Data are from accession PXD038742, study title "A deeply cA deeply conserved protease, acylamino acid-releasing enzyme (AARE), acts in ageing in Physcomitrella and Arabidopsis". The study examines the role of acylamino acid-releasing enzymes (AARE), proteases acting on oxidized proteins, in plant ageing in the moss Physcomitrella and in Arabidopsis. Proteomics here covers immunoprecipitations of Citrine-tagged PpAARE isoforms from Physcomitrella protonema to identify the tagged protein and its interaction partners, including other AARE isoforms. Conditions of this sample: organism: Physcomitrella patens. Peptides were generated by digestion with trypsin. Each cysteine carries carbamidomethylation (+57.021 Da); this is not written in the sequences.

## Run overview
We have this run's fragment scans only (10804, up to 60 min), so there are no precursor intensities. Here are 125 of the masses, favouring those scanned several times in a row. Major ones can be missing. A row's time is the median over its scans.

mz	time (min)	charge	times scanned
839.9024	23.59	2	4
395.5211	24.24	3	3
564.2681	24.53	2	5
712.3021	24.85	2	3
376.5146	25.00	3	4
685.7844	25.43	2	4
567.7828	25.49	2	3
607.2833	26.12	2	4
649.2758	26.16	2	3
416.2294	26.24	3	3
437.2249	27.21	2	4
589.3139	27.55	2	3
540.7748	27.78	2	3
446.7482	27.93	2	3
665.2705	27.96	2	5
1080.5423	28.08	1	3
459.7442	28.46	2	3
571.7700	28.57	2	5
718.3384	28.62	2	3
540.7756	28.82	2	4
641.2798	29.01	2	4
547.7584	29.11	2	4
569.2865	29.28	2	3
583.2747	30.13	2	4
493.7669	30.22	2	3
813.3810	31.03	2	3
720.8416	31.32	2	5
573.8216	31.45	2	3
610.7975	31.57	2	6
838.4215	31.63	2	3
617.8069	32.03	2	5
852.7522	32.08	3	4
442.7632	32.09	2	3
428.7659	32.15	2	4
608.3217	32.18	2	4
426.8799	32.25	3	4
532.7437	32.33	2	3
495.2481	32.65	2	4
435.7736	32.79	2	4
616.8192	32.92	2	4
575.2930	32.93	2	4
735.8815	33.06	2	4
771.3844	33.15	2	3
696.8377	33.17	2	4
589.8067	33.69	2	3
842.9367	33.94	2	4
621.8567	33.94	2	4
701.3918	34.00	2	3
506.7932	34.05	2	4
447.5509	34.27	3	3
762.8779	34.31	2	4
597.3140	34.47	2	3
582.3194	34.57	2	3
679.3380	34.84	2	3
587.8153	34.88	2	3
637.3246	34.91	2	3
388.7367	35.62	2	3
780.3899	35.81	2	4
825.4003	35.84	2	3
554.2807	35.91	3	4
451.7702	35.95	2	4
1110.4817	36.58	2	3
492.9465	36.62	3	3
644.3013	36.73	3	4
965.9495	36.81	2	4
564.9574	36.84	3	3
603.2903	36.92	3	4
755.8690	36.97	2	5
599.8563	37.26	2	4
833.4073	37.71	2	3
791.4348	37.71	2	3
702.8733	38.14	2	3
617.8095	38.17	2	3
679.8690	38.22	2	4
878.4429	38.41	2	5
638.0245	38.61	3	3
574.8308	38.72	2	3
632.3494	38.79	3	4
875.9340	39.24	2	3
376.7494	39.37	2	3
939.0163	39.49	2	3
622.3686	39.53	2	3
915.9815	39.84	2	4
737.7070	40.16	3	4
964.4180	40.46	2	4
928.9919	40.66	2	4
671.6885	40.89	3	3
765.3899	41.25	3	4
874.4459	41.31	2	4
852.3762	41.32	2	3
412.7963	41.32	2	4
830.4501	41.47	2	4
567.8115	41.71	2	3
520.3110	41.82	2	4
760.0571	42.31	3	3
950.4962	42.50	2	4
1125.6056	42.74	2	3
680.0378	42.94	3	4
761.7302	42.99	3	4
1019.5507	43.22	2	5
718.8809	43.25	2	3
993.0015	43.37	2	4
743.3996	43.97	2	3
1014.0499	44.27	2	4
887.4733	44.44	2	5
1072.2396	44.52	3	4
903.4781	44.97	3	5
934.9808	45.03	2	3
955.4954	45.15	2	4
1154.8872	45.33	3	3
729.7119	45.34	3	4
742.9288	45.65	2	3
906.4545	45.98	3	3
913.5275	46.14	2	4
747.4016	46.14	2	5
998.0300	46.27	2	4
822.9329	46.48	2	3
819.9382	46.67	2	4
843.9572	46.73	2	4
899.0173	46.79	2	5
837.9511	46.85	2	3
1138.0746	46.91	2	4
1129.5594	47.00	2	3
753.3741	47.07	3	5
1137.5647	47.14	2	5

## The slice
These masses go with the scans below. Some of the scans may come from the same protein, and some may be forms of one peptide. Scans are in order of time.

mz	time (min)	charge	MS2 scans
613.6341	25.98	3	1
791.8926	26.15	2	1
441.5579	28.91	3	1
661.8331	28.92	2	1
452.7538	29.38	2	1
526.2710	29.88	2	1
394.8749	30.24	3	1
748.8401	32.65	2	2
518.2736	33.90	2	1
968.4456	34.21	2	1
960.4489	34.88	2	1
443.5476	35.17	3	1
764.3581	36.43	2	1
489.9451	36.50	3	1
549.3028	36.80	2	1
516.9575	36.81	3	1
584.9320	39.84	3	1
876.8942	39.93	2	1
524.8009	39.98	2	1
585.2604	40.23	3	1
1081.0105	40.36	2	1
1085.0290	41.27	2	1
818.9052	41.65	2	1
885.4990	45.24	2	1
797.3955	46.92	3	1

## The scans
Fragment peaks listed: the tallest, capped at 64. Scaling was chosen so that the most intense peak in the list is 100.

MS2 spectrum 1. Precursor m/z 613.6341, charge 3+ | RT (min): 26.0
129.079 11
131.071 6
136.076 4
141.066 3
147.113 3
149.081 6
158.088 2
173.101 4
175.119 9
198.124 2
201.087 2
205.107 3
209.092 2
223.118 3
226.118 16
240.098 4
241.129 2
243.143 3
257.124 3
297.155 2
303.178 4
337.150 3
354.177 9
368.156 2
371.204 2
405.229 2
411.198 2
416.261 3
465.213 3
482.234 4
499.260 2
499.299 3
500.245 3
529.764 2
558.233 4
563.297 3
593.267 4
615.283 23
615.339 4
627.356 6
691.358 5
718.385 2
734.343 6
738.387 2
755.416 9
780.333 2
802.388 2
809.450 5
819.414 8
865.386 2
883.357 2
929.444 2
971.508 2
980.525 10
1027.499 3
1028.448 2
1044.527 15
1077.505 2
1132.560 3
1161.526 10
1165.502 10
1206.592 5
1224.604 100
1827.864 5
Marked peaks: 175.119 [y1 +R]; 303.178 [y2 +Q]; 416.261 [y3 +I]; 563.297 [y4 +M[Oxidation]]; 691.358 [y5 +Q]; 819.414 [y6 +Q]; 1044.527 [y8 +PQ]; 411.198 [b5]; 499.299 [y4-CH4SO]; 627.356 [y5-CH4SO]; 755.416 [y6-CH4SO]; 802.388 [y6-NH3]; 980.525 [y8-CH4SO]; 1027.499 [y8-NH3]
Rank 1: GGAPQQQQPQQQM[Oxidation]IQR (prob. 0.90)
Source protein: Polyadenylate-binding protein (LOC112291280, A9SVZ7, Physcomitrium patens)

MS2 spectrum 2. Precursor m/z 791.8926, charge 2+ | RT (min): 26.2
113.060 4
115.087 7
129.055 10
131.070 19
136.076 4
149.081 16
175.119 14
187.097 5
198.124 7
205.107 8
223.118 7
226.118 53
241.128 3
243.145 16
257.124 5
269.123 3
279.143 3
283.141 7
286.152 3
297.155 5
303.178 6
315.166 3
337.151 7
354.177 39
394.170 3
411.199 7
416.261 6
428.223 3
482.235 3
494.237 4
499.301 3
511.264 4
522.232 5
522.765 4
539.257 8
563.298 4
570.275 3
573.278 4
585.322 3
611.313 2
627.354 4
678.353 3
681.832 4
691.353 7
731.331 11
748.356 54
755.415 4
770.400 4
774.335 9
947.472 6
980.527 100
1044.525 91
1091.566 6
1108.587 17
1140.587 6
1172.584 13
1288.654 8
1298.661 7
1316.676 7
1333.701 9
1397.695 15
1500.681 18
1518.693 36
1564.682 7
Marked peaks: 175.119 [y1 +R]; 303.178 [y2 +Q]; 416.261 [y3 +I]; 563.298 [y4 +M[Oxidation]]; 691.353 [y5 +Q]; 947.472 [y7 +QQ]; 1044.525 [y8 +P]; 522.765 [y8²⁺]; 1172.584 [y9 +Q]; 1397.695 [y11 +PQ]; 283.141 [b4]; 411.199 [b5 +Q]; 539.257 [b6 +Q]; 286.152 [y2-NH3]; 499.301 [y4-CH4SO]; 627.354 [y5-CH4SO]; 755.415 [y6-CH4SO]; 980.527 [y8-CH4SO]; 1108.587 [y9-CH4SO]; 1333.701 [y11-CH4SO]; 394.170 [b5-NH3]; 522.232 [b6-NH3]; 511.264 [a6]; 226.118 [internal GAP]; 297.155 [internal APQ]; 354.177 [internal PQQ]; 482.235 [internal QQPQ]
Rank 1: GGAPQQPQQQM[Oxidation]IQR (prob. 0.99)
Source protein: a variant or close relative of Polyadenylate-binding protein (LOC112291280, A9SVZ7, Physcomitrium patens)

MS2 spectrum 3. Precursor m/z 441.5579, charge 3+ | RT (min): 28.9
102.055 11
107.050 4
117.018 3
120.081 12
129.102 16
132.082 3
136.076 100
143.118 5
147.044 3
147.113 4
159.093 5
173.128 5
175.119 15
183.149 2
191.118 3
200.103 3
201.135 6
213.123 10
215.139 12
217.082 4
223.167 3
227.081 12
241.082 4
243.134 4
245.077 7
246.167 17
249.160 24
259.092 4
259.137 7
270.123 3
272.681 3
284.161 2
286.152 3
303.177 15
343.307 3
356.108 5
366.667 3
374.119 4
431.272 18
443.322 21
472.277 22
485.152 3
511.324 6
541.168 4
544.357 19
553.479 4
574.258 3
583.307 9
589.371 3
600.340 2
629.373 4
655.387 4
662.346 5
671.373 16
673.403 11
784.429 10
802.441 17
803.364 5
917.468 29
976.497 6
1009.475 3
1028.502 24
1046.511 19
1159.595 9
Marked peaks: 175.119 [y1 +R]; 303.177 [y2 +Q]; 431.272 [y3 +K]; 544.357 [y4 +L]; 272.681 [y4²⁺]; 673.403 [y5 +E]; 802.441 [y6 +E]; 917.468 [y7 +D]; 1046.511 [y8 +E]; 1159.595 [y9 +L]; 286.152 [y2-NH3]; 655.387 [y5-H2O]; 784.429 [y6-H2O]; 1028.502 [y8-H2O]; 249.160 [a2]; 215.139 [internal LE-CO]; 217.082 [internal ED-CO]; 241.082 [internal EE-H2O]; 243.134 [internal LE]; 245.077 [internal ED]; 259.092 [internal EE]; 356.108 [internal EDE-H2O]; 374.119 [internal EDE]; 102.055 [immonium E]; 136.076 [immonium Y]
Rank 1: YLEDEELKQR (prob. 0.99)
Source protein: DJ-1/PfpI domain-containing protein (LOC112288629, A9RPR5, Physcomitrium patens)

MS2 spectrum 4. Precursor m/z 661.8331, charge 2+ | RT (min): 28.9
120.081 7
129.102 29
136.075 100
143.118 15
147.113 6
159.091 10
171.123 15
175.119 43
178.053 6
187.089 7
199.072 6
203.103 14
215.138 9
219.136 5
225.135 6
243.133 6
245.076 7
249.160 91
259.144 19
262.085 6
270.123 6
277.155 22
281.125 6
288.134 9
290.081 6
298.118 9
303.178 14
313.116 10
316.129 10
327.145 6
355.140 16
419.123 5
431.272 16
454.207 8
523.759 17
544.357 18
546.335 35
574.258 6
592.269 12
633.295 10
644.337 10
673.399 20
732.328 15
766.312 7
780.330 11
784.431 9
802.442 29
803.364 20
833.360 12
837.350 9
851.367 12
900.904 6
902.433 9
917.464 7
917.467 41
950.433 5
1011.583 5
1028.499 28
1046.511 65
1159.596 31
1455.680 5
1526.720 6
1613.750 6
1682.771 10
The same neutral mass as scan 3, in a different charge state and at about the same time. The peaks in common include that scan's y2, y3, y4, y5, y6, y7, y8 and y9.
Marked peaks: 175.119 [y1 +R]; 303.178 [y2 +Q]; 431.272 [y3 +K]; 544.357 [y4 +L]; 673.399 [y5 +E]; 802.442 [y6 +E]; 917.467 [y7 +D]; 1046.511 [y8 +E]; 523.759 [y8²⁺]; 1159.596 [y9 +L]; 277.155 [b2 +YL]; 784.431 [y6-H2O]; 1028.499 [y8-H2O]; 259.144 [b2-H2O]; 249.160 [a2]; 215.138 [internal LE-CO]; 243.133 [internal LE]; 245.076 [internal ED]; 136.075 [immonium Y]
Rank 1: YLEDEELKQR (prob. 0.99)
Source protein: DJ-1/PfpI domain-containing protein (LOC112288629, A9RPR5, Physcomitrium patens)

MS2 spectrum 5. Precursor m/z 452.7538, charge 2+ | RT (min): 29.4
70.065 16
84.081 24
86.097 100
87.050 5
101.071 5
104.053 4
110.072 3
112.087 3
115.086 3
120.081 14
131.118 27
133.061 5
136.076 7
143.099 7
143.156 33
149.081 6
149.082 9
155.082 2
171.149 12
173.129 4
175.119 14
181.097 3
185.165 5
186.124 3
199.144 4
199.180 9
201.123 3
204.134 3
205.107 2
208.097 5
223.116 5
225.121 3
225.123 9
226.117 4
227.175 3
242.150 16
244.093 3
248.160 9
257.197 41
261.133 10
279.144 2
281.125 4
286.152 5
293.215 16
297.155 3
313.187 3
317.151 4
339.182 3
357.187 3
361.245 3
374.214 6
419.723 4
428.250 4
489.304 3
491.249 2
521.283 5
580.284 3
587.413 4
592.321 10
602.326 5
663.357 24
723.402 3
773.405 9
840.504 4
Marked peaks: 175.119 [y1 +R]; 374.214 [y3 +AQ]; 521.283 [y4 +F]; 592.321 [y5 +A]; 663.357 [y6 +A]; 242.150 [b2 +LQ]; 313.187 [b3 +A]; 602.326 [b6 +AFA]; 286.152 [y2-NH3]; 357.187 [y3-NH3]; 225.123 [b2-NH3]; 86.097 [immonium L/I]; 101.071 [immonium Q]; 112.087 [immonium R-NH3]; 120.081 [immonium F]
Rank 1: LQAAFAQR (prob. 0.99)
Source protein: Polyadenylate-binding protein (LOC112291280, A9SVZ7, Physcomitrium patens)

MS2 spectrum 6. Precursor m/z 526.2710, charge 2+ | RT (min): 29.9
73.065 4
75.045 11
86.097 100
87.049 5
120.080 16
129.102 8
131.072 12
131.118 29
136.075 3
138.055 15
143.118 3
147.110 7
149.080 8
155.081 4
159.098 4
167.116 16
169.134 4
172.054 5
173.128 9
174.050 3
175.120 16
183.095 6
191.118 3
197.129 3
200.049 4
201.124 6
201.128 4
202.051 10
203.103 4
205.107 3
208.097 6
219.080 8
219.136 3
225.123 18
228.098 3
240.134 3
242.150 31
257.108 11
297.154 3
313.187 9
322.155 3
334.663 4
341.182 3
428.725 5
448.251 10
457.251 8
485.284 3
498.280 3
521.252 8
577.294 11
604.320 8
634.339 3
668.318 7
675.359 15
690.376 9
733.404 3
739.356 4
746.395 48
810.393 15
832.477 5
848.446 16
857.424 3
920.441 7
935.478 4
Marked peaks: 175.120 [y1 +R]; 322.155 [y2 +M[Oxidation]]; 521.252 [y4 +AQ]; 668.318 [y5 +F]; 334.663 [y5²⁺]; 739.356 [y6 +A]; 810.393 [y7 +A]; 242.150 [b2 +LQ]; 313.187 [b3 +A]; 457.251 [y4-CH4SO]; 604.320 [y5-CH4SO]; 675.359 [y6-CH4SO]; 746.395 [y7-CH4SO]; 225.123 [b2-NH3]; 86.097 [immonium L/I]; 120.080 [immonium F]
Rank 1: LQAAFAQM[Oxidation]R (prob. 0.99)
Source protein: a variant or close relative of Polyadenylate-binding protein (LOC112291280, A9SVZ7, Physcomitrium patens)

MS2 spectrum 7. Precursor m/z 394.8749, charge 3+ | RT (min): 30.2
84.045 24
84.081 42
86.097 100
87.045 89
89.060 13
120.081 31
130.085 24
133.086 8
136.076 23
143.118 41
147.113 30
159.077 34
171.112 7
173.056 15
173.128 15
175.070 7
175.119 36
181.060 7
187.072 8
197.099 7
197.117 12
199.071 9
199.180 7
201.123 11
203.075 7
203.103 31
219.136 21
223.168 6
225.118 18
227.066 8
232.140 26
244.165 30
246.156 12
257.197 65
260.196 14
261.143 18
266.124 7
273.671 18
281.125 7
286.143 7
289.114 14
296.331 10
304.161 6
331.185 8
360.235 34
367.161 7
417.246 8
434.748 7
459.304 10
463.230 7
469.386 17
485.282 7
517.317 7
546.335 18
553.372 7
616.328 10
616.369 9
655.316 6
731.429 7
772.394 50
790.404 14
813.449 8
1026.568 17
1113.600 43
Marked peaks: 147.113 [y1 +K]; 260.196 [y2 +I]; 731.429 [y7]; 434.748 [y8²⁺ +H]; 187.072 [b2 +DA]; 130.085 [y1-NH3]; 201.123 [y4-NH3²⁺]; 159.077 [a2]; 84.081 [immonium K-NH3]; 86.097 [immonium L/I]
Rank 1: DAGAHVDVASIK (prob. 0.90)
Source protein: DJ-1/PfpI domain-containing protein (LOC112288629, A9RPR5, Physcomitrium patens)
Probable second peptide in the scan: ASGRPADILER/3 at m/z 395.55, with 175.119 [y1]; 304.161 [y2]; 417.246 [y3]; 655.316 [b7]; 813.449 [y7]; 1026.568 [y9]; 1113.600 [y10]

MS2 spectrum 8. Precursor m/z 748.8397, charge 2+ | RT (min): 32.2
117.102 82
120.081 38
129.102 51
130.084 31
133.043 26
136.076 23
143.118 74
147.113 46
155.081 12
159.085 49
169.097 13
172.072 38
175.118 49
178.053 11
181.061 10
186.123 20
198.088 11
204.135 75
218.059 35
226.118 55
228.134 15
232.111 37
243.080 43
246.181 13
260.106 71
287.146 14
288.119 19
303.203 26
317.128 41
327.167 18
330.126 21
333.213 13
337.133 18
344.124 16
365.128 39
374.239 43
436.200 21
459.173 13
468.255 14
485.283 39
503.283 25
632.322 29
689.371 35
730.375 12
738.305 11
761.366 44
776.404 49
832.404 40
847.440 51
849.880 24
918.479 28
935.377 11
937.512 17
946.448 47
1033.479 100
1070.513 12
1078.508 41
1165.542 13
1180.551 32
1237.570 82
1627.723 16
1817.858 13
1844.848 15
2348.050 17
Marked peaks: 147.113 [y1 +K]; 204.135 [y2 +G]; 303.203 [y3 +V]; 374.239 [y4 +A]; 503.283 [y5 +E]; 632.322 [y6 +E]; 761.366 [y7 +E]; 832.404 [y8 +A]; 946.448 [y9 +N]; 1033.479 [y10 +S]; 1180.551 [y11 +F]; 1237.570 [y12 +G]; 260.106 [b2 +VC]; 317.128 [b3 +G]; 129.102 [y1-H2O]; 130.084 [y1-NH3]; 186.123 [y2-H2O]; 232.111 [a2]; 228.134 [internal AVG]; 365.128 [internal CGF]; 459.173 [internal AEEE]; 120.081 [immonium F]; 133.043 [immonium C(cam)]
Rank 1: VCGFSNAEEEAVGK (prob. 0.99)
Source protein: DJ-1/PfpI domain-containing protein (LOC112288629, A9RPR5, Physcomitrium patens)

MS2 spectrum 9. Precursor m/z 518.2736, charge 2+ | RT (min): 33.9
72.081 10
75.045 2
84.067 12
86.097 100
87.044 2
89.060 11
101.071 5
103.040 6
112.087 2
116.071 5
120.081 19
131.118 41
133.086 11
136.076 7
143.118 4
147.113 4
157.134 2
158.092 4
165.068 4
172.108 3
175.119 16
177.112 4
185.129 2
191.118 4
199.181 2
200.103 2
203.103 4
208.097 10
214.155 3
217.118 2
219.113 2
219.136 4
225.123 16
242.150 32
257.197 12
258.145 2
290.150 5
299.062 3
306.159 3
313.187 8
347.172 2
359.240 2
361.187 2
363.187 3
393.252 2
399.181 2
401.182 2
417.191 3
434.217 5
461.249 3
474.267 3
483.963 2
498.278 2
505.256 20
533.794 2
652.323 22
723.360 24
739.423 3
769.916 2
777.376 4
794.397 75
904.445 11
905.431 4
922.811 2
Against scan 6, this peptide measures about 15.99 Da lighter. The peaks in common include scan 6's b2, b3 and y1. Shifted by that mass: scan 6's y2 to 306.159, y4 to 505.256, y5 to 652.323, y6 to 723.360, y7 to 794.397.
Marked peaks: 175.119 [y1 +R]; 306.159 [y2 +M]; 434.217 [y3 +Q]; 505.256 [y4 +A]; 652.323 [y5 +F]; 723.360 [y6 +A]; 794.397 [y7 +A]; 242.150 [b2 +LQ]; 313.187 [b3 +A]; 158.092 [y1-NH3]; 417.191 [y3-NH3]; 777.376 [y7-NH3]; 905.431 [y8-NH3]; 225.123 [b2-NH3]; 214.155 [a2]; 172.108 [internal QA-CO]; 191.118 [internal AF-CO]; 200.103 [internal QA]; 219.113 [internal AF]; 290.150 [internal AAF]; 347.172 [internal FAQ]; 361.187 [internal AAFA]; 86.097 [immonium L/I]; 101.071 [immonium Q]; 112.087 [immonium R-NH3]; 120.081 [immonium F]
Rank 1: LQAAFAQMR (prob. 0.99)
Source protein: a variant or close relative of Polyadenylate-binding protein (LOC112291280, A9SVZ7, Physcomitrium patens)

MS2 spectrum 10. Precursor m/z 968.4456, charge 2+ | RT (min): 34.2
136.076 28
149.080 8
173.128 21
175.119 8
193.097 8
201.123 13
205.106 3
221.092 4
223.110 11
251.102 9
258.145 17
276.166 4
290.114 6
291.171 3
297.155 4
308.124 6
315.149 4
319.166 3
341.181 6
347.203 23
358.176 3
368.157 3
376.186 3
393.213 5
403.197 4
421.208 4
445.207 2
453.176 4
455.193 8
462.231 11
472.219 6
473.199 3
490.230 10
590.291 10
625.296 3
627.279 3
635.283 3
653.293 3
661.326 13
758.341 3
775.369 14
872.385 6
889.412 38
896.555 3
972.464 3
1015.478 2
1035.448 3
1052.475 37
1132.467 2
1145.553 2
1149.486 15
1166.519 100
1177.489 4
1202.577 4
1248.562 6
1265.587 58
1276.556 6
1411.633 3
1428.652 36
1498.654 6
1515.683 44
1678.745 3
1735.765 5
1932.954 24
Marked peaks: 175.119 [y1 +R]; 276.166 [y2 +T]; 347.203 [y3 +A]; 462.231 [y4 +D]; 590.291 [y5 +Q]; 661.326 [y6 +A]; 775.369 [y7 +N]; 889.412 [y8 +N]; 445.207 [y8²⁺]; 1052.475 [y9 +Y]; 1166.519 [y10 +N]; 1265.587 [y11 +V]; 1428.652 [y12 +Y]; 1515.683 [y13 +S]; 758.341 [y13²⁺]; 1678.745 [y14 +Y]; 1735.765 [y15 +G]; 201.123 [b2 +SL]; 258.145 [b3 +G]; 421.208 [b4 +Y]; 872.385 [y8-NH3]; 1035.448 [y9-NH3]; 1149.486 [y10-NH3]; 1248.562 [y11-NH3]; 1411.633 [y12-NH3]; 1498.654 [y13-NH3]; 403.197 [b4-H2O]; 490.230 [b5-H2O]; 653.293 [b6-H2O]; 173.128 [a2]; 393.213 [a4]; 193.097 [internal GY-CO]; 221.092 [internal GY]; 251.102 [internal YS]; 290.114 [internal GYS-H2O]; 308.124 [internal GYS]; 136.076 [immonium Y]
Rank 1: SLGYSYVNYNNAQDATR (prob. 0.99)
Source protein: a variant or close relative of Polyadenylate-binding protein (LOC112291280, A9SVZ7, Physcomitrium patens)

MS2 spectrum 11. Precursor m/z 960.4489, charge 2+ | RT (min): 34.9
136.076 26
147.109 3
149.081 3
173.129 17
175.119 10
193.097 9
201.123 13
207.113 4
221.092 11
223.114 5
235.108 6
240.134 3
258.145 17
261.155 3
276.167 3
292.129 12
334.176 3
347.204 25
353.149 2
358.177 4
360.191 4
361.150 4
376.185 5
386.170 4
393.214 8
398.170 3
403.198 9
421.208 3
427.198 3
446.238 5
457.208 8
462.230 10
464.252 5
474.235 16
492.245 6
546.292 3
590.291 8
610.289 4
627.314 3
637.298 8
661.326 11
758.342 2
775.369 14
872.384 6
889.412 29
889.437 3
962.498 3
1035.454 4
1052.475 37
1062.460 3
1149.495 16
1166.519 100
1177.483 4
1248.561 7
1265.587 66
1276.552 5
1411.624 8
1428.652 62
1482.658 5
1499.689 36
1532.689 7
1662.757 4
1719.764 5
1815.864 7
Marked peaks: 175.119 [y1 +R]; 276.167 [y2 +T]; 347.204 [y3 +A]; 462.230 [y4 +D]; 590.291 [y5 +Q]; 661.326 [y6 +A]; 775.369 [y7 +N]; 889.412 [y8 +N]; 1052.475 [y9 +Y]; 1166.519 [y10 +N]; 1265.587 [y11 +V]; 1428.652 [y12 +Y]; 1499.689 [y13 +A]; 1662.757 [y14 +Y]; 1719.764 [y15 +G]; 201.123 [b2 +SL]; 258.145 [b3 +G]; 421.208 [b4 +Y]; 492.245 [b5 +A]; 758.342 [y7-NH3]; 872.384 [y8-NH3]; 1035.454 [y9-NH3]; 1149.495 [y10-NH3]; 1248.561 [y11-NH3]; 1411.624 [y12-NH3]; 1482.658 [y13-NH3]; 240.134 [b3-H2O]; 403.198 [b4-H2O]; 474.235 [b5-H2O]; 637.298 [b6-H2O]; 173.129 [a2]; 393.214 [a4]; 464.252 [a5]; 193.097 [internal GY-CO]; 207.113 [internal YA-CO]; 221.092 [internal GY]; 235.108 [internal YA]; 292.129 [internal GYA]; 334.176 [internal LGY]; 386.170 [internal AQDA]; 398.170 [internal YAY]; 136.076 [immonium Y]
Rank 1: SLGYAYVNYNNAQDATR (prob. 0.99)
Source protein: Polyadenylate-binding protein (LOC112291280, A9SVZ7, Physcomitrium patens)

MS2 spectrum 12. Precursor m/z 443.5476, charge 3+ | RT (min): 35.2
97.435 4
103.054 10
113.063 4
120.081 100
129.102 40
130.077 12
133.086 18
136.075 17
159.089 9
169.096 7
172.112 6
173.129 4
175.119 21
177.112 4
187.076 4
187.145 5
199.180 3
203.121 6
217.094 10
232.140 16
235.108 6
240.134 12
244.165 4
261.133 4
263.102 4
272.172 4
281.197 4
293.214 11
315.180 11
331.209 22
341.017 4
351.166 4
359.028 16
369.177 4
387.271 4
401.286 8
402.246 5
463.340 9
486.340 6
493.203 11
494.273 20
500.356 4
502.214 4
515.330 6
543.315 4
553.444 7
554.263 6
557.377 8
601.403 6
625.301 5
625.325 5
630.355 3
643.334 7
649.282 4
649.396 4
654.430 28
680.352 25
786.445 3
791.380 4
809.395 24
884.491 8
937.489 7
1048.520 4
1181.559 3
Marked peaks: 175.119 [y1 +R]; 232.140 [y2 +G]; 331.209 [y3 +V]; 494.273 [y4 +Y]; 680.352 [y5 +W]; 809.395 [y6 +E]; 937.489 [y7 +K]; 1181.559 [y9 +DE]; 263.102 [b2 +FD]; 649.282 [b5 +EKE]; 791.380 [y6-H2O]; 1048.520 [y8-H2O]; 235.108 [a2]; 502.214 [internal DEKE]; 120.081 [immonium F]; 136.075 [immonium Y]; 159.089 [immonium W]
Rank 1: FDEKEWYVGR (prob. 0.99)
Source protein: Polyadenylate-binding protein (LOC112291280, A9SVZ7, Physcomitrium patens)

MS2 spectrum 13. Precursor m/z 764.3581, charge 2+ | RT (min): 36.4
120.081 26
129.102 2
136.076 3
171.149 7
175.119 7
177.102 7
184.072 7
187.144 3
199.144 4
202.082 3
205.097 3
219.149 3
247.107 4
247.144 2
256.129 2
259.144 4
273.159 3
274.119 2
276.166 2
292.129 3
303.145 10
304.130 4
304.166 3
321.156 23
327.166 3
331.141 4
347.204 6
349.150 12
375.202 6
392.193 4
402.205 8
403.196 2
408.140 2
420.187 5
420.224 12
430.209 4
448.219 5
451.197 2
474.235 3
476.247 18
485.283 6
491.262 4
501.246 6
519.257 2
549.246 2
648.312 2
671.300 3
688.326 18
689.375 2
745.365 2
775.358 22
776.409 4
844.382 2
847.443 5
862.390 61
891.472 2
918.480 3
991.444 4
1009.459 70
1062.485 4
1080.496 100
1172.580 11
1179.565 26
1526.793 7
Marked peaks: 175.119 [y1 +R]; 276.166 [y2 +T]; 347.204 [y3 +A]; 476.247 [y4 +E]; 688.326 [y6 +PD]; 775.358 [y7 +S]; 862.390 [y8 +S]; 1009.459 [y9 +F]; 1080.496 [y10 +A]; 1179.565 [y11 +V]; 202.082 [b3 +GSG]; 349.150 [b4 +F]; 448.219 [b5 +V]; 519.257 [b6 +A]; 259.144 [y2-NH3]; 671.300 [y6-NH3]; 844.382 [y8-H2O]; 991.444 [y9-H2O]; 1062.485 [y10-H2O]; 184.072 [b3-H2O]; 331.141 [b4-H2O]; 430.209 [b5-H2O]; 501.246 [b6-H2O]; 648.312 [b7-H2O]; 321.156 [a4]; 420.224 [a5]; 491.262 [a6]; 177.102 [internal GF-CO]; 205.097 [internal GF]; 219.149 [internal FV-CO]; 247.144 [internal FV]; 274.119 [internal SGF-H2O]; 292.129 [internal SGF]; 304.166 [internal GFV]; 375.202 [internal GFVA]; 120.081 [immonium F]
Rank 1: GSGFVAFSSPDEATR (prob. 0.99)
Source protein: Polyadenylate-binding protein (LOC112291280, A9SVZ7, Physcomitrium patens)

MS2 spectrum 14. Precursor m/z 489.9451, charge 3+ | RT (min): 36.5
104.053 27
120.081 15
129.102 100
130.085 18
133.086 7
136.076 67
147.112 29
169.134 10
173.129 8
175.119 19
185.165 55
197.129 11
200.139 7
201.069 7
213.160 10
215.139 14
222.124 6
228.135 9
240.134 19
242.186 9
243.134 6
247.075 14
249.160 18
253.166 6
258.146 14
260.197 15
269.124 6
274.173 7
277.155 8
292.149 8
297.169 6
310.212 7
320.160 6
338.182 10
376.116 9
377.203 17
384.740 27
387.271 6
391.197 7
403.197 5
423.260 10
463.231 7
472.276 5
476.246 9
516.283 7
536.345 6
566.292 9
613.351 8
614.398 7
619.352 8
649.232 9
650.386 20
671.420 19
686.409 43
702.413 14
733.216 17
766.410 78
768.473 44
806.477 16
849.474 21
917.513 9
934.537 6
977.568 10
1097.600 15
Marked peaks: 147.112 [y1 +K]; 260.197 [y2 +L]; 423.260 [y3 +Y]; 536.345 [y4 +L]; 650.386 [y5 +N]; 806.477 [y7 +GV]; 934.537 [y8 +Q]; 1097.600 [y9 +Y]; 613.351 [y10²⁺ +K]; 243.134 [b2 +IE]; 129.102 [y1-H2O]; 130.085 [y1-NH3]; 242.186 [y2-H2O]; 917.513 [y8-NH3]; 516.283 [b4-H2O]; 215.139 [a2]; 391.197 [internal NLY]; 136.076 [immonium Y]
Rank 1: IEKYQGVNLYLK (prob. 0.99)
Source protein: Polyadenylate-binding protein (LOC112291280, A9SVZ7, Physcomitrium patens)
Probable second peptide in the scan: MDEIKYPVLTEK/3 at m/z 489.26, with 247.075 [b2]; 376.116 [b3]; 377.203 [y3]; 686.409 [y6]; 849.474 [y7]; 977.568 [y8]

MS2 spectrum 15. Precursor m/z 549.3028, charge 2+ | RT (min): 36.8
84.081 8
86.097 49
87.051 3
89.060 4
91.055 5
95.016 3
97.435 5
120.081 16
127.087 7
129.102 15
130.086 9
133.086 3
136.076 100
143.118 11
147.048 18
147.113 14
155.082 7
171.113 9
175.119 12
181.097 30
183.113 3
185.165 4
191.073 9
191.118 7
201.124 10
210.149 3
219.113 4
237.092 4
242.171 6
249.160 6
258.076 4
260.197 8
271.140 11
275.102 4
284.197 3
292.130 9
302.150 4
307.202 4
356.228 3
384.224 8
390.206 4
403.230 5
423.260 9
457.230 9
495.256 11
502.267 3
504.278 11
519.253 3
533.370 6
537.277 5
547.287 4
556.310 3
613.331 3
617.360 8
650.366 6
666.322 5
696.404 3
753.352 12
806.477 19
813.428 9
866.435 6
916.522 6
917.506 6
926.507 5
Relative to scan 14, this peptide measures about 370.22 Da lighter. Recurring here: that scan's y1, y2, y3 and y7.
Marked peaks: 147.113 [y1 +K]; 260.197 [y2 +L]; 423.260 [y3 +Y]; 806.477 [y7]; 292.130 [b2 +YQ]; 129.102 [y1-H2O]; 130.086 [y1-NH3]; 917.506 [y8-NH3]; 275.102 [b2-NH3]; 271.140 [internal GVN]; 384.224 [internal GVNL]; 504.278 [internal NLYL]; 84.081 [immonium K-NH3]; 86.097 [immonium L/I]; 136.076 [immonium Y]
Rank 1: YQGVNLYLK (prob. 0.95)
Source protein: Polyadenylate-binding protein (LOC112291280, A9SVZ7, Physcomitrium patens)
Probable second peptide in the scan: LDLSFENTR/2 at m/z 547.78, with 175.119 [y1]; 390.206 [y3]; 519.253 [y4]; 666.322 [y5]; 753.352 [y6]; 866.435 [y7]

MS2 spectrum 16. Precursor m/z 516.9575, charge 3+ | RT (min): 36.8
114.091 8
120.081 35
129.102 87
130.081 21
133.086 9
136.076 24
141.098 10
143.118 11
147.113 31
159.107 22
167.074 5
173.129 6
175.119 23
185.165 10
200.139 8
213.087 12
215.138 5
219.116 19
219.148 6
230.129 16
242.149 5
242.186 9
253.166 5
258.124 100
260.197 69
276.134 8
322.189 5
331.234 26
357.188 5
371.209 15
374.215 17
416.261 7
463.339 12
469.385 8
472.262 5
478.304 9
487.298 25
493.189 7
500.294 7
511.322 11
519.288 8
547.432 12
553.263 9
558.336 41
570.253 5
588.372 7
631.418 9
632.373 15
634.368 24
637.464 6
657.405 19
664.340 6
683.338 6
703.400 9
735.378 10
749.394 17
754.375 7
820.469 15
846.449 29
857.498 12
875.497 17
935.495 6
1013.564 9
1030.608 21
Marked peaks: 175.119 [y1 +R]; 374.215 [y3 +AQ]; 487.298 [y4 +L]; 558.336 [y5 +A]; 657.405 [y6 +V]; 820.469 [y7 +Y]; 1030.608 [y9 +PL]; 357.188 [y3-NH3]; 219.116 [a2]; 276.134 [a3]; 136.076 [immonium Y]
Rank 1: M[Oxidation]VGSKPLYVALAQR (prob. 0.99)
Source protein: Polyadenylate-binding protein (LOC112291280, A9SVZ7, Physcomitrium patens)
Probable second peptide in the scan: SVPDFAAAVR/2 at m/z 516.78, with 416.261 [y4]; 634.368 [y6]; 749.394 [y7]; 846.449 [y8]

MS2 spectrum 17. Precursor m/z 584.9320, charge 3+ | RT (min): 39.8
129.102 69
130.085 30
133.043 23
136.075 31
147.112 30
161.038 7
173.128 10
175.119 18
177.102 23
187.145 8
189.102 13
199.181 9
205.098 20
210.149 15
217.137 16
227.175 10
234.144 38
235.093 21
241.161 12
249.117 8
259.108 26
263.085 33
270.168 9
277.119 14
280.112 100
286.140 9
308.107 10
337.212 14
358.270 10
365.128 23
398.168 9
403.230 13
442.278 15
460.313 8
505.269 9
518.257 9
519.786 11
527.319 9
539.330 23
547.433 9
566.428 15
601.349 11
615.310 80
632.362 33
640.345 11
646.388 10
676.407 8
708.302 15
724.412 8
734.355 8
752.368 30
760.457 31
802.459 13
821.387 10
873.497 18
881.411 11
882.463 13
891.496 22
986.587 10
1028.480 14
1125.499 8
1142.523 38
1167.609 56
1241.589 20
Marked peaks: 147.112 [y1 +K]; 403.230 [y4 +NAA]; 518.257 [y5 +D]; 615.310 [y6 +P]; 752.368 [y7 +H]; 881.411 [y8 +E]; 1028.480 [y9 +F]; 1142.523 [y10 +N]; 1241.589 [y11 +V]; 308.107 [b2 +CF]; 365.128 [b3 +G]; 129.102 [y1-H2O]; 130.085 [y1-NH3]; 734.355 [y7-H2O]; 1125.499 [y10-NH3]; 133.043 [a1]; 280.112 [a2]; 398.168 [internal PDNA]
Rank 1: CFGFVNFEHPDNAAK (prob. 0.99)
Source protein: a variant or close relative of Polyadenylate-binding protein (LOC112291280, A9SVZ7, Physcomitrium patens)

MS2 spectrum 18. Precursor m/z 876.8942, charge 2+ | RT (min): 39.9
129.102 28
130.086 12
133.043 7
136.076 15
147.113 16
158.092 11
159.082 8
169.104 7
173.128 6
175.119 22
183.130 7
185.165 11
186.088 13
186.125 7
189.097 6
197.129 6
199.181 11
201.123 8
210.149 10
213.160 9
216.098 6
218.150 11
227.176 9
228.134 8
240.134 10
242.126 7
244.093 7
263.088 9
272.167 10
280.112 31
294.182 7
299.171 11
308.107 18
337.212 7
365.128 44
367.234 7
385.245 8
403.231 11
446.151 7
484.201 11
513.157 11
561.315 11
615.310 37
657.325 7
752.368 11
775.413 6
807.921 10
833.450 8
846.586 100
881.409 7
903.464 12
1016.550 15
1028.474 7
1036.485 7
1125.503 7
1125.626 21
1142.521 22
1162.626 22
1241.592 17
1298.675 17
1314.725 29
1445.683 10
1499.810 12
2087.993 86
Same neutral mass as scan 17, at another charge and at about the same time. The peaks in common include that scan's y1, y4, y6, y7, y8, y9, y10 and y11.
Marked peaks: 147.113 [y1 +K]; 218.150 [y2 +A]; 403.231 [y4 +NA]; 615.310 [y6 +PD]; 752.368 [y7 +H]; 881.409 [y8 +E]; 1028.474 [y9 +F]; 1142.521 [y10 +N]; 1241.592 [y11 +V]; 1445.683 [y13 +GF]; 308.107 [b2 +CF]; 365.128 [b3 +G]; 129.102 [y1-H2O]; 130.086 [y1-NH3]; 201.123 [y2-NH3]; 1125.503 [y10-NH3]; 133.043 [a1]; 280.112 [a2]
Rank 1: CFGFVNFEHPDNAAK (prob. 0.99)
Source protein: a variant or close relative of Polyadenylate-binding protein (LOC112291280, A9SVZ7, Physcomitrium patens)

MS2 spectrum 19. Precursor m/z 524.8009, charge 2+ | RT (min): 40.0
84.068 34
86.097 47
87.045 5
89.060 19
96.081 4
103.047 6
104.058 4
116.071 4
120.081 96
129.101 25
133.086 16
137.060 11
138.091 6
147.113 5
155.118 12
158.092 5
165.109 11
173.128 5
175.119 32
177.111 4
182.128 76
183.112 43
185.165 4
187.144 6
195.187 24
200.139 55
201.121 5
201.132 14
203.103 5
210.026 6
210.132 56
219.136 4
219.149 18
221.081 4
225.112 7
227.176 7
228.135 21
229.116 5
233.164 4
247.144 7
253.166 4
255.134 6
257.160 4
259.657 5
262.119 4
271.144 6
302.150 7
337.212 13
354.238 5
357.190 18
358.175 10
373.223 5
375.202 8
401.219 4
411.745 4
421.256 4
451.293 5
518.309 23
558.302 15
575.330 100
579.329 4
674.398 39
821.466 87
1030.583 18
Marked peaks: 175.119 [y1 +R]; 421.256 [y3 +FV]; 518.309 [y4 +P]; 259.657 [y4²⁺]; 575.330 [y5 +G]; 674.398 [y6 +V]; 821.466 [y7 +F]; 228.135 [b2 +QV]; 375.202 [b3 +F]; 158.092 [y1-NH3]; 257.160 [y2-NH3]; 558.302 [y5-NH3]; 357.190 [b3-H2O]; 358.175 [b3-NH3]; 200.139 [a2]; 219.149 [internal VF-CO]; 247.144 [internal VF]; 302.150 [internal GPF]; 401.219 [internal FVGP]; 120.081 [immonium F]
Rank 1: QVFVGPFVR (prob. 0.99)
Source protein: Polyadenylate-binding protein (LOC112291280, A9SVZ7, Physcomitrium patens)

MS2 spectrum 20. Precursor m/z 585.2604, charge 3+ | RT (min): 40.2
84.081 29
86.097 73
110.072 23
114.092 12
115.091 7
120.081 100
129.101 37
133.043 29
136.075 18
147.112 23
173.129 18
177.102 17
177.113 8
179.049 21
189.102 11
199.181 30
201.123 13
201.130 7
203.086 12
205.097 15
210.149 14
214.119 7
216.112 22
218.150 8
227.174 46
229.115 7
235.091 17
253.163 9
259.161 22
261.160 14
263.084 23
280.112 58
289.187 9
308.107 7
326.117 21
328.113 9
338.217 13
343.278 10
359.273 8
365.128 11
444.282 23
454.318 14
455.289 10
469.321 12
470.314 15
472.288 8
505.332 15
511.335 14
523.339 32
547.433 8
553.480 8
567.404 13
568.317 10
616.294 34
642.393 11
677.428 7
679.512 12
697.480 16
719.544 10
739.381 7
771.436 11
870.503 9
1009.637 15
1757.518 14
Marked peaks: 147.112 [y1 +K]; 218.150 [y2 +A]; 289.187 [y3 +A]; 616.294 [y6 +PDD]; 308.107 [b2 +CF]; 365.128 [b3 +G]; 129.101 [y1-H2O]; 201.123 [y2-NH3]; 133.043 [a1]; 280.112 [a2]; 328.113 [internal PDD]; 84.081 [immonium K-NH3]; 110.072 [immonium H]; 120.081 [immonium F]
Rank 1: CFGFVNFEHPDDAAK (prob. 0.90)
Source protein: a variant or close relative of Polyadenylate-binding protein (LOC112291280, A9SVZ7, Physcomitrium patens)

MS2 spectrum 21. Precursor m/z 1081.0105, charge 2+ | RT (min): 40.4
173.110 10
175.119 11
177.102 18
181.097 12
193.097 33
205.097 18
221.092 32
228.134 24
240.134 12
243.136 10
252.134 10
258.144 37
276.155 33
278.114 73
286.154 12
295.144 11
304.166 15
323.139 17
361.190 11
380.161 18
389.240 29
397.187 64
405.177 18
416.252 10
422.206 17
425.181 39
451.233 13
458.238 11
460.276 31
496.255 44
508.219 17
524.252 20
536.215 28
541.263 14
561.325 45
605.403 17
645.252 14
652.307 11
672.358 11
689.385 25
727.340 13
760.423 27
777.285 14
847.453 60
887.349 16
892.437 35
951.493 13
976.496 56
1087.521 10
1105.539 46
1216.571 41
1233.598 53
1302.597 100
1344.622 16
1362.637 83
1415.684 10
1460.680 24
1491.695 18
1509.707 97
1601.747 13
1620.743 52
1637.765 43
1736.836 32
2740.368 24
Marked peaks: 276.155 [y2 +EK]; 389.240 [y3 +I]; 460.276 [y4 +A]; 561.325 [y5 +T]; 689.385 [y6 +Q]; 760.423 [y7 +A]; 847.453 [y8 +S]; 976.496 [y9 +E]; 1105.539 [y10 +E]; 1233.598 [y11 +Q]; 1362.637 [y12 +E]; 1509.707 [y13 +F]; 1637.765 [y14 +Q]; 1736.836 [y15 +V]; 221.092 [b2 +GY]; 278.114 [b3 +G]; 425.181 [b4 +F]; 524.252 [b5 +V]; 652.307 [b6 +Q]; 258.144 [y2-H2O]; 672.358 [y6-NH3]; 1087.521 [y10-H2O]; 1216.571 [y11-NH3]; 1344.622 [y12-H2O]; 1491.695 [y13-H2O]; 1620.743 [y14-NH3]; 193.097 [a2]; 397.187 [a4]; 496.255 [a5]; 177.102 [internal GF-CO]; 205.097 [internal GF]; 228.134 [internal VQ]; 243.136 [internal IE]; 304.166 [internal GFV]; 405.177 [internal QFE]
Rank 1: GYGFVQFEQEESAQTAIEK (prob. 0.99)
Source protein: Polyadenylate-binding protein (LOC112291280, A9SVZ7, Physcomitrium patens)

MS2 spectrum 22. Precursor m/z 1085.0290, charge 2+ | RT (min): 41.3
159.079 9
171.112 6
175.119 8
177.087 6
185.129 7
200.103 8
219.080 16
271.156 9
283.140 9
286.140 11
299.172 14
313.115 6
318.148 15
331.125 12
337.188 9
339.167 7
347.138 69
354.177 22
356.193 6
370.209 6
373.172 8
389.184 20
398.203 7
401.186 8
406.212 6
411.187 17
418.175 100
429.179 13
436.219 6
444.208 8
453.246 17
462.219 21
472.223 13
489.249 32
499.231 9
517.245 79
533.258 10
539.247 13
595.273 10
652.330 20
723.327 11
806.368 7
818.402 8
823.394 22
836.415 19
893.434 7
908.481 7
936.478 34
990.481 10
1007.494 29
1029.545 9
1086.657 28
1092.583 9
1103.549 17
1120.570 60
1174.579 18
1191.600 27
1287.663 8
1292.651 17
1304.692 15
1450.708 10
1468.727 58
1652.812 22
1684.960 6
Marked peaks: 177.087 [y2 +SA]; 462.219 [y5 +IGD]; 533.258 [y6 +A]; 1468.727 [y15]; 1652.812 [y17 +PS]; 219.080 [b2 +M[Oxidation]A]; 347.138 [b3 +Q]; 418.175 [b4 +A]; 517.245 [b5 +V]; 159.079 [y2-H2O]; 331.125 [y4-H2O]; 444.208 [y5-H2O]; 1450.708 [y15-H2O]; 283.140 [b3-CH4SO]; 354.177 [b4-CH4SO]; 453.246 [b5-CH4SO]; 499.231 [b5-H2O]; 489.249 [a5]; 286.140 [internal IGD]; 299.172 [internal QAV]; 356.193 [internal GNLA]; 370.209 [internal AQAV]; 373.172 [internal IGDS]; 411.187 [internal PPTD]; 539.247 [internal PPTDQ]; 595.273 [internal PSPPTD]; 652.330 [internal PPTDQL]
Rank 1: M[Oxidation]AQAVPSPPTDQLGNLAIGDSA (prob. 0.90)
Source protein: Polyadenylate-binding protein (LOC112291280, A9SVZ7, Physcomitrium patens)

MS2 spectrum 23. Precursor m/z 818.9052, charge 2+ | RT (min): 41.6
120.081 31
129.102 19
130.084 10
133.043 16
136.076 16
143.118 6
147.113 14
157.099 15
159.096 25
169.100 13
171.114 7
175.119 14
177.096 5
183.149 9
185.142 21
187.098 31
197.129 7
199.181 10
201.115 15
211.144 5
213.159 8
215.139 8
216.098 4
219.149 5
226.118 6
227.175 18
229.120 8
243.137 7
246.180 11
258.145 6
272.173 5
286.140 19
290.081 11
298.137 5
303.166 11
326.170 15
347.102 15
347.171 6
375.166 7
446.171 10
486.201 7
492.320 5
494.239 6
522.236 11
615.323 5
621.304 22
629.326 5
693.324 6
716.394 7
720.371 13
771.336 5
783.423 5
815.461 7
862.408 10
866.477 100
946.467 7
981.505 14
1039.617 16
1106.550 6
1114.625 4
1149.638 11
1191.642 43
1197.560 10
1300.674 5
Marked peaks: 147.113 [y1 +K]; 246.180 [y2 +V]; 492.320 [y4 +FV]; 866.477 [y8]; 981.505 [y9 +D]; 1191.642 [y11 +PL]; 157.099 [b2 +VG]; 286.140 [b3 +E]; 446.171 [b4 +C]; 771.336 [b7 +PLD]; 130.084 [y1-NH3]; 129.102 [a2]; 258.145 [a3]; 326.170 [internal PLD]; 347.102 [internal GEC]; 375.166 [internal PGGY]; 486.201 [internal CPLD]; 522.236 [internal PGGYF]; 621.304 [internal PGGYFV]; 120.081 [immonium F]; 133.043 [immonium C(cam)]; 136.076 [immonium Y]
Rank 1: VGECPLDPGGYFVVK (prob. 0.99)
Source protein: DNA-directed RNA polymerase subunit beta (LOC112295187, A0A2K1J0N5, Physcomitrium patens)

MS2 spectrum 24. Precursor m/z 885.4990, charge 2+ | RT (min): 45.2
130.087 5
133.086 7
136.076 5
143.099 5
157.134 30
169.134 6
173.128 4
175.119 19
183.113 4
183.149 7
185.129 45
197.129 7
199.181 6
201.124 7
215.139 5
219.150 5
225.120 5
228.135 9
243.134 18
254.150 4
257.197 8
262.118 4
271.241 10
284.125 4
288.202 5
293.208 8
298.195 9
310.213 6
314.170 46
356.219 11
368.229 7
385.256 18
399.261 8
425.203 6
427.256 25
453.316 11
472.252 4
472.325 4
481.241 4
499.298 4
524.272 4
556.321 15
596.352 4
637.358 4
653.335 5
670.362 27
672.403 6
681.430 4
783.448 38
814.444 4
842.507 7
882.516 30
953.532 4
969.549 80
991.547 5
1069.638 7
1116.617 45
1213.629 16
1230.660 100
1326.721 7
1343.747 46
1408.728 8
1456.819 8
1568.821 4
Marked peaks: 175.119 [y1 +R]; 288.202 [y2 +I]; 385.256 [y3 +P]; 499.298 [y4 +N]; 556.321 [y5 +G]; 670.362 [y6 +N]; 783.448 [y7 +L]; 882.516 [y8 +V]; 969.549 [y9 +S]; 1116.617 [y10 +F]; 1230.660 [y11 +N]; 1343.747 [y12 +L]; 1456.819 [y13 +L]; 185.129 [b2 +AL]; 314.170 [b3 +E]; 427.256 [b4 +L]; 368.229 [y3-NH3]; 653.335 [y6-NH3]; 1213.629 [y11-NH3]; 1326.721 [y12-NH3]; 637.358 [b6-NH3]; 157.134 [a2]; 399.261 [a4]; 215.139 [internal LE-CO]; 228.135 [internal LN]; 243.134 [internal LE]; 262.118 [internal NF]; 356.219 [internal LEL]
Rank 1: ALELLNFSVLNGNPIR (prob. 0.99)
Source protein: a variant or close relative of Polyadenylate-binding protein (LOC112291280, A9SVZ7, Physcomitrium patens)

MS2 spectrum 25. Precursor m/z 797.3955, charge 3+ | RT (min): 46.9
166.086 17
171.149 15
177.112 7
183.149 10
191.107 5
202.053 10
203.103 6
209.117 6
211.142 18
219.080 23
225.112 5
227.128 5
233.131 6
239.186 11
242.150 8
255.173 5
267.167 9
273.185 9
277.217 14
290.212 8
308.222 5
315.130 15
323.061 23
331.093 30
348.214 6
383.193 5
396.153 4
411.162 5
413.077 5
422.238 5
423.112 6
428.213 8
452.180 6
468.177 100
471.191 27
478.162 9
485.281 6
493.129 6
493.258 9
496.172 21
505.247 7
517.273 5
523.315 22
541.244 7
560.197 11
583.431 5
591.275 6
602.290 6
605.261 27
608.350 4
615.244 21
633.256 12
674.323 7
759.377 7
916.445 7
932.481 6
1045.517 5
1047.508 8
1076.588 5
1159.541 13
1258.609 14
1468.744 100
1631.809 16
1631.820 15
Marked peaks: 422.238 [y4]; 674.323 [y6 +HD]; 916.445 [y8 +LE]; 1159.541 [y10 +DQ]; 1258.609 [y11 +V]; 1468.744 [y13 +PL]; 1631.809 [y14 +Y]; 219.080 [b2 +AM[Oxidation]]; 759.377 [b7]; 315.130 [internal GEQ]; 428.213 [internal LGEQ]
Rank 1: AM[Oxidation]LGEQLYPLVDQLEHDFAGK (prob. 0.90)
Source protein: Polyadenylate-binding protein (LOC112291280, A9SVZ7, Physcomitrium patens)

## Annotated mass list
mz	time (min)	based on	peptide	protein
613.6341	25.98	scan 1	GGAPQQQQPQQQM[Oxidation]IQR	Polyadenylate-binding protein (A9SVZ7)
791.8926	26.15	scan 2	GGAPQQPQQQM[Oxidation]IQR	a variant or close relative of Polyadenylate-binding protein (A9SVZ7)
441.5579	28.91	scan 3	YLEDEELKQR	DJ-1/PfpI domain-containing protein (A9RPR5)
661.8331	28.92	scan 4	YLEDEELKQR	DJ-1/PfpI domain-containing protein (A9RPR5)
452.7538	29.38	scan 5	LQAAFAQR	Polyadenylate-binding protein (A9SVZ7)
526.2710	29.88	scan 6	LQAAFAQM[Oxidation]R	a variant or close relative of Polyadenylate-binding protein (A9SVZ7)
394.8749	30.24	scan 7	DAGAHVDVASIK	DJ-1/PfpI domain-containing protein (A9RPR5)
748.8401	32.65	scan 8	VCGFSNAEEEAVGK	DJ-1/PfpI domain-containing protein (A9RPR5)
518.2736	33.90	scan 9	LQAAFAQMR	a variant or close relative of Polyadenylate-binding protein (A9SVZ7)
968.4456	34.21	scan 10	SLGYSYVNYNNAQDATR	a variant or close relative of Polyadenylate-binding protein (A9SVZ7)
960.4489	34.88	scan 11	SLGYAYVNYNNAQDATR	Polyadenylate-binding protein (A9SVZ7)
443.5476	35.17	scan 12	FDEKEWYVGR	Polyadenylate-binding protein (A9SVZ7)
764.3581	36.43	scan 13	GSGFVAFSSPDEATR	Polyadenylate-binding protein (A9SVZ7)
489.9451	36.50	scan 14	IEKYQGVNLYLK	Polyadenylate-binding protein (A9SVZ7)
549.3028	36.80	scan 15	YQGVNLYLK	Polyadenylate-binding protein (A9SVZ7)
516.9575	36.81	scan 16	M[Oxidation]VGSKPLYVALAQR	Polyadenylate-binding protein (A9SVZ7)
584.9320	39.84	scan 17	CFGFVNFEHPDNAAK	a variant or close relative of Polyadenylate-binding protein (A9SVZ7)
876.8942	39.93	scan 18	CFGFVNFEHPDNAAK	a variant or close relative of Polyadenylate-binding protein (A9SVZ7)
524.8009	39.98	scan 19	QVFVGPFVR	Polyadenylate-binding protein (A9SVZ7)
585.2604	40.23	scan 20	CFGFVNFEHPDDAAK	a variant or close relative of Polyadenylate-binding protein (A9SVZ7)
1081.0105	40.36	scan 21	GYGFVQFEQEESAQTAIEK	Polyadenylate-binding protein (A9SVZ7)
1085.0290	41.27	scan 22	M[Oxidation]AQAVPSPPTDQLGNLAIGDSA	Polyadenylate-binding protein (A9SVZ7)
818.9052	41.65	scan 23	VGECPLDPGGYFVVK	DNA-directed RNA polymerase subunit beta (A0A2K1J0N5)
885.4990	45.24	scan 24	ALELLNFSVLNGNPIR	a variant or close relative of Polyadenylate-binding protein (A9SVZ7)
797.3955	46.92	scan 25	AM[Oxidation]LGEQLYPLVDQLEHDFAGK	Polyadenylate-binding protein (A9SVZ7)

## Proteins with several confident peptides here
- Scans 1, 2, 5, 6, 9, 10, 11, 12, 13, 14, 15, 16, 17, 18, 19, 20, 21, 22, 24 and 25: 18 peptides of Polyadenylate-binding protein (LOC112291280, A9SVZ7, Physcomitrium patens) or of its close relatives.
- Scans 3, 4, 7 and 8: 3 peptides of DJ-1/PfpI domain-containing protein (LOC112288629, A9RPR5, Physcomitrium patens). These scans cover residues 44-55, 78-87 and 163-176 of its 233 residues.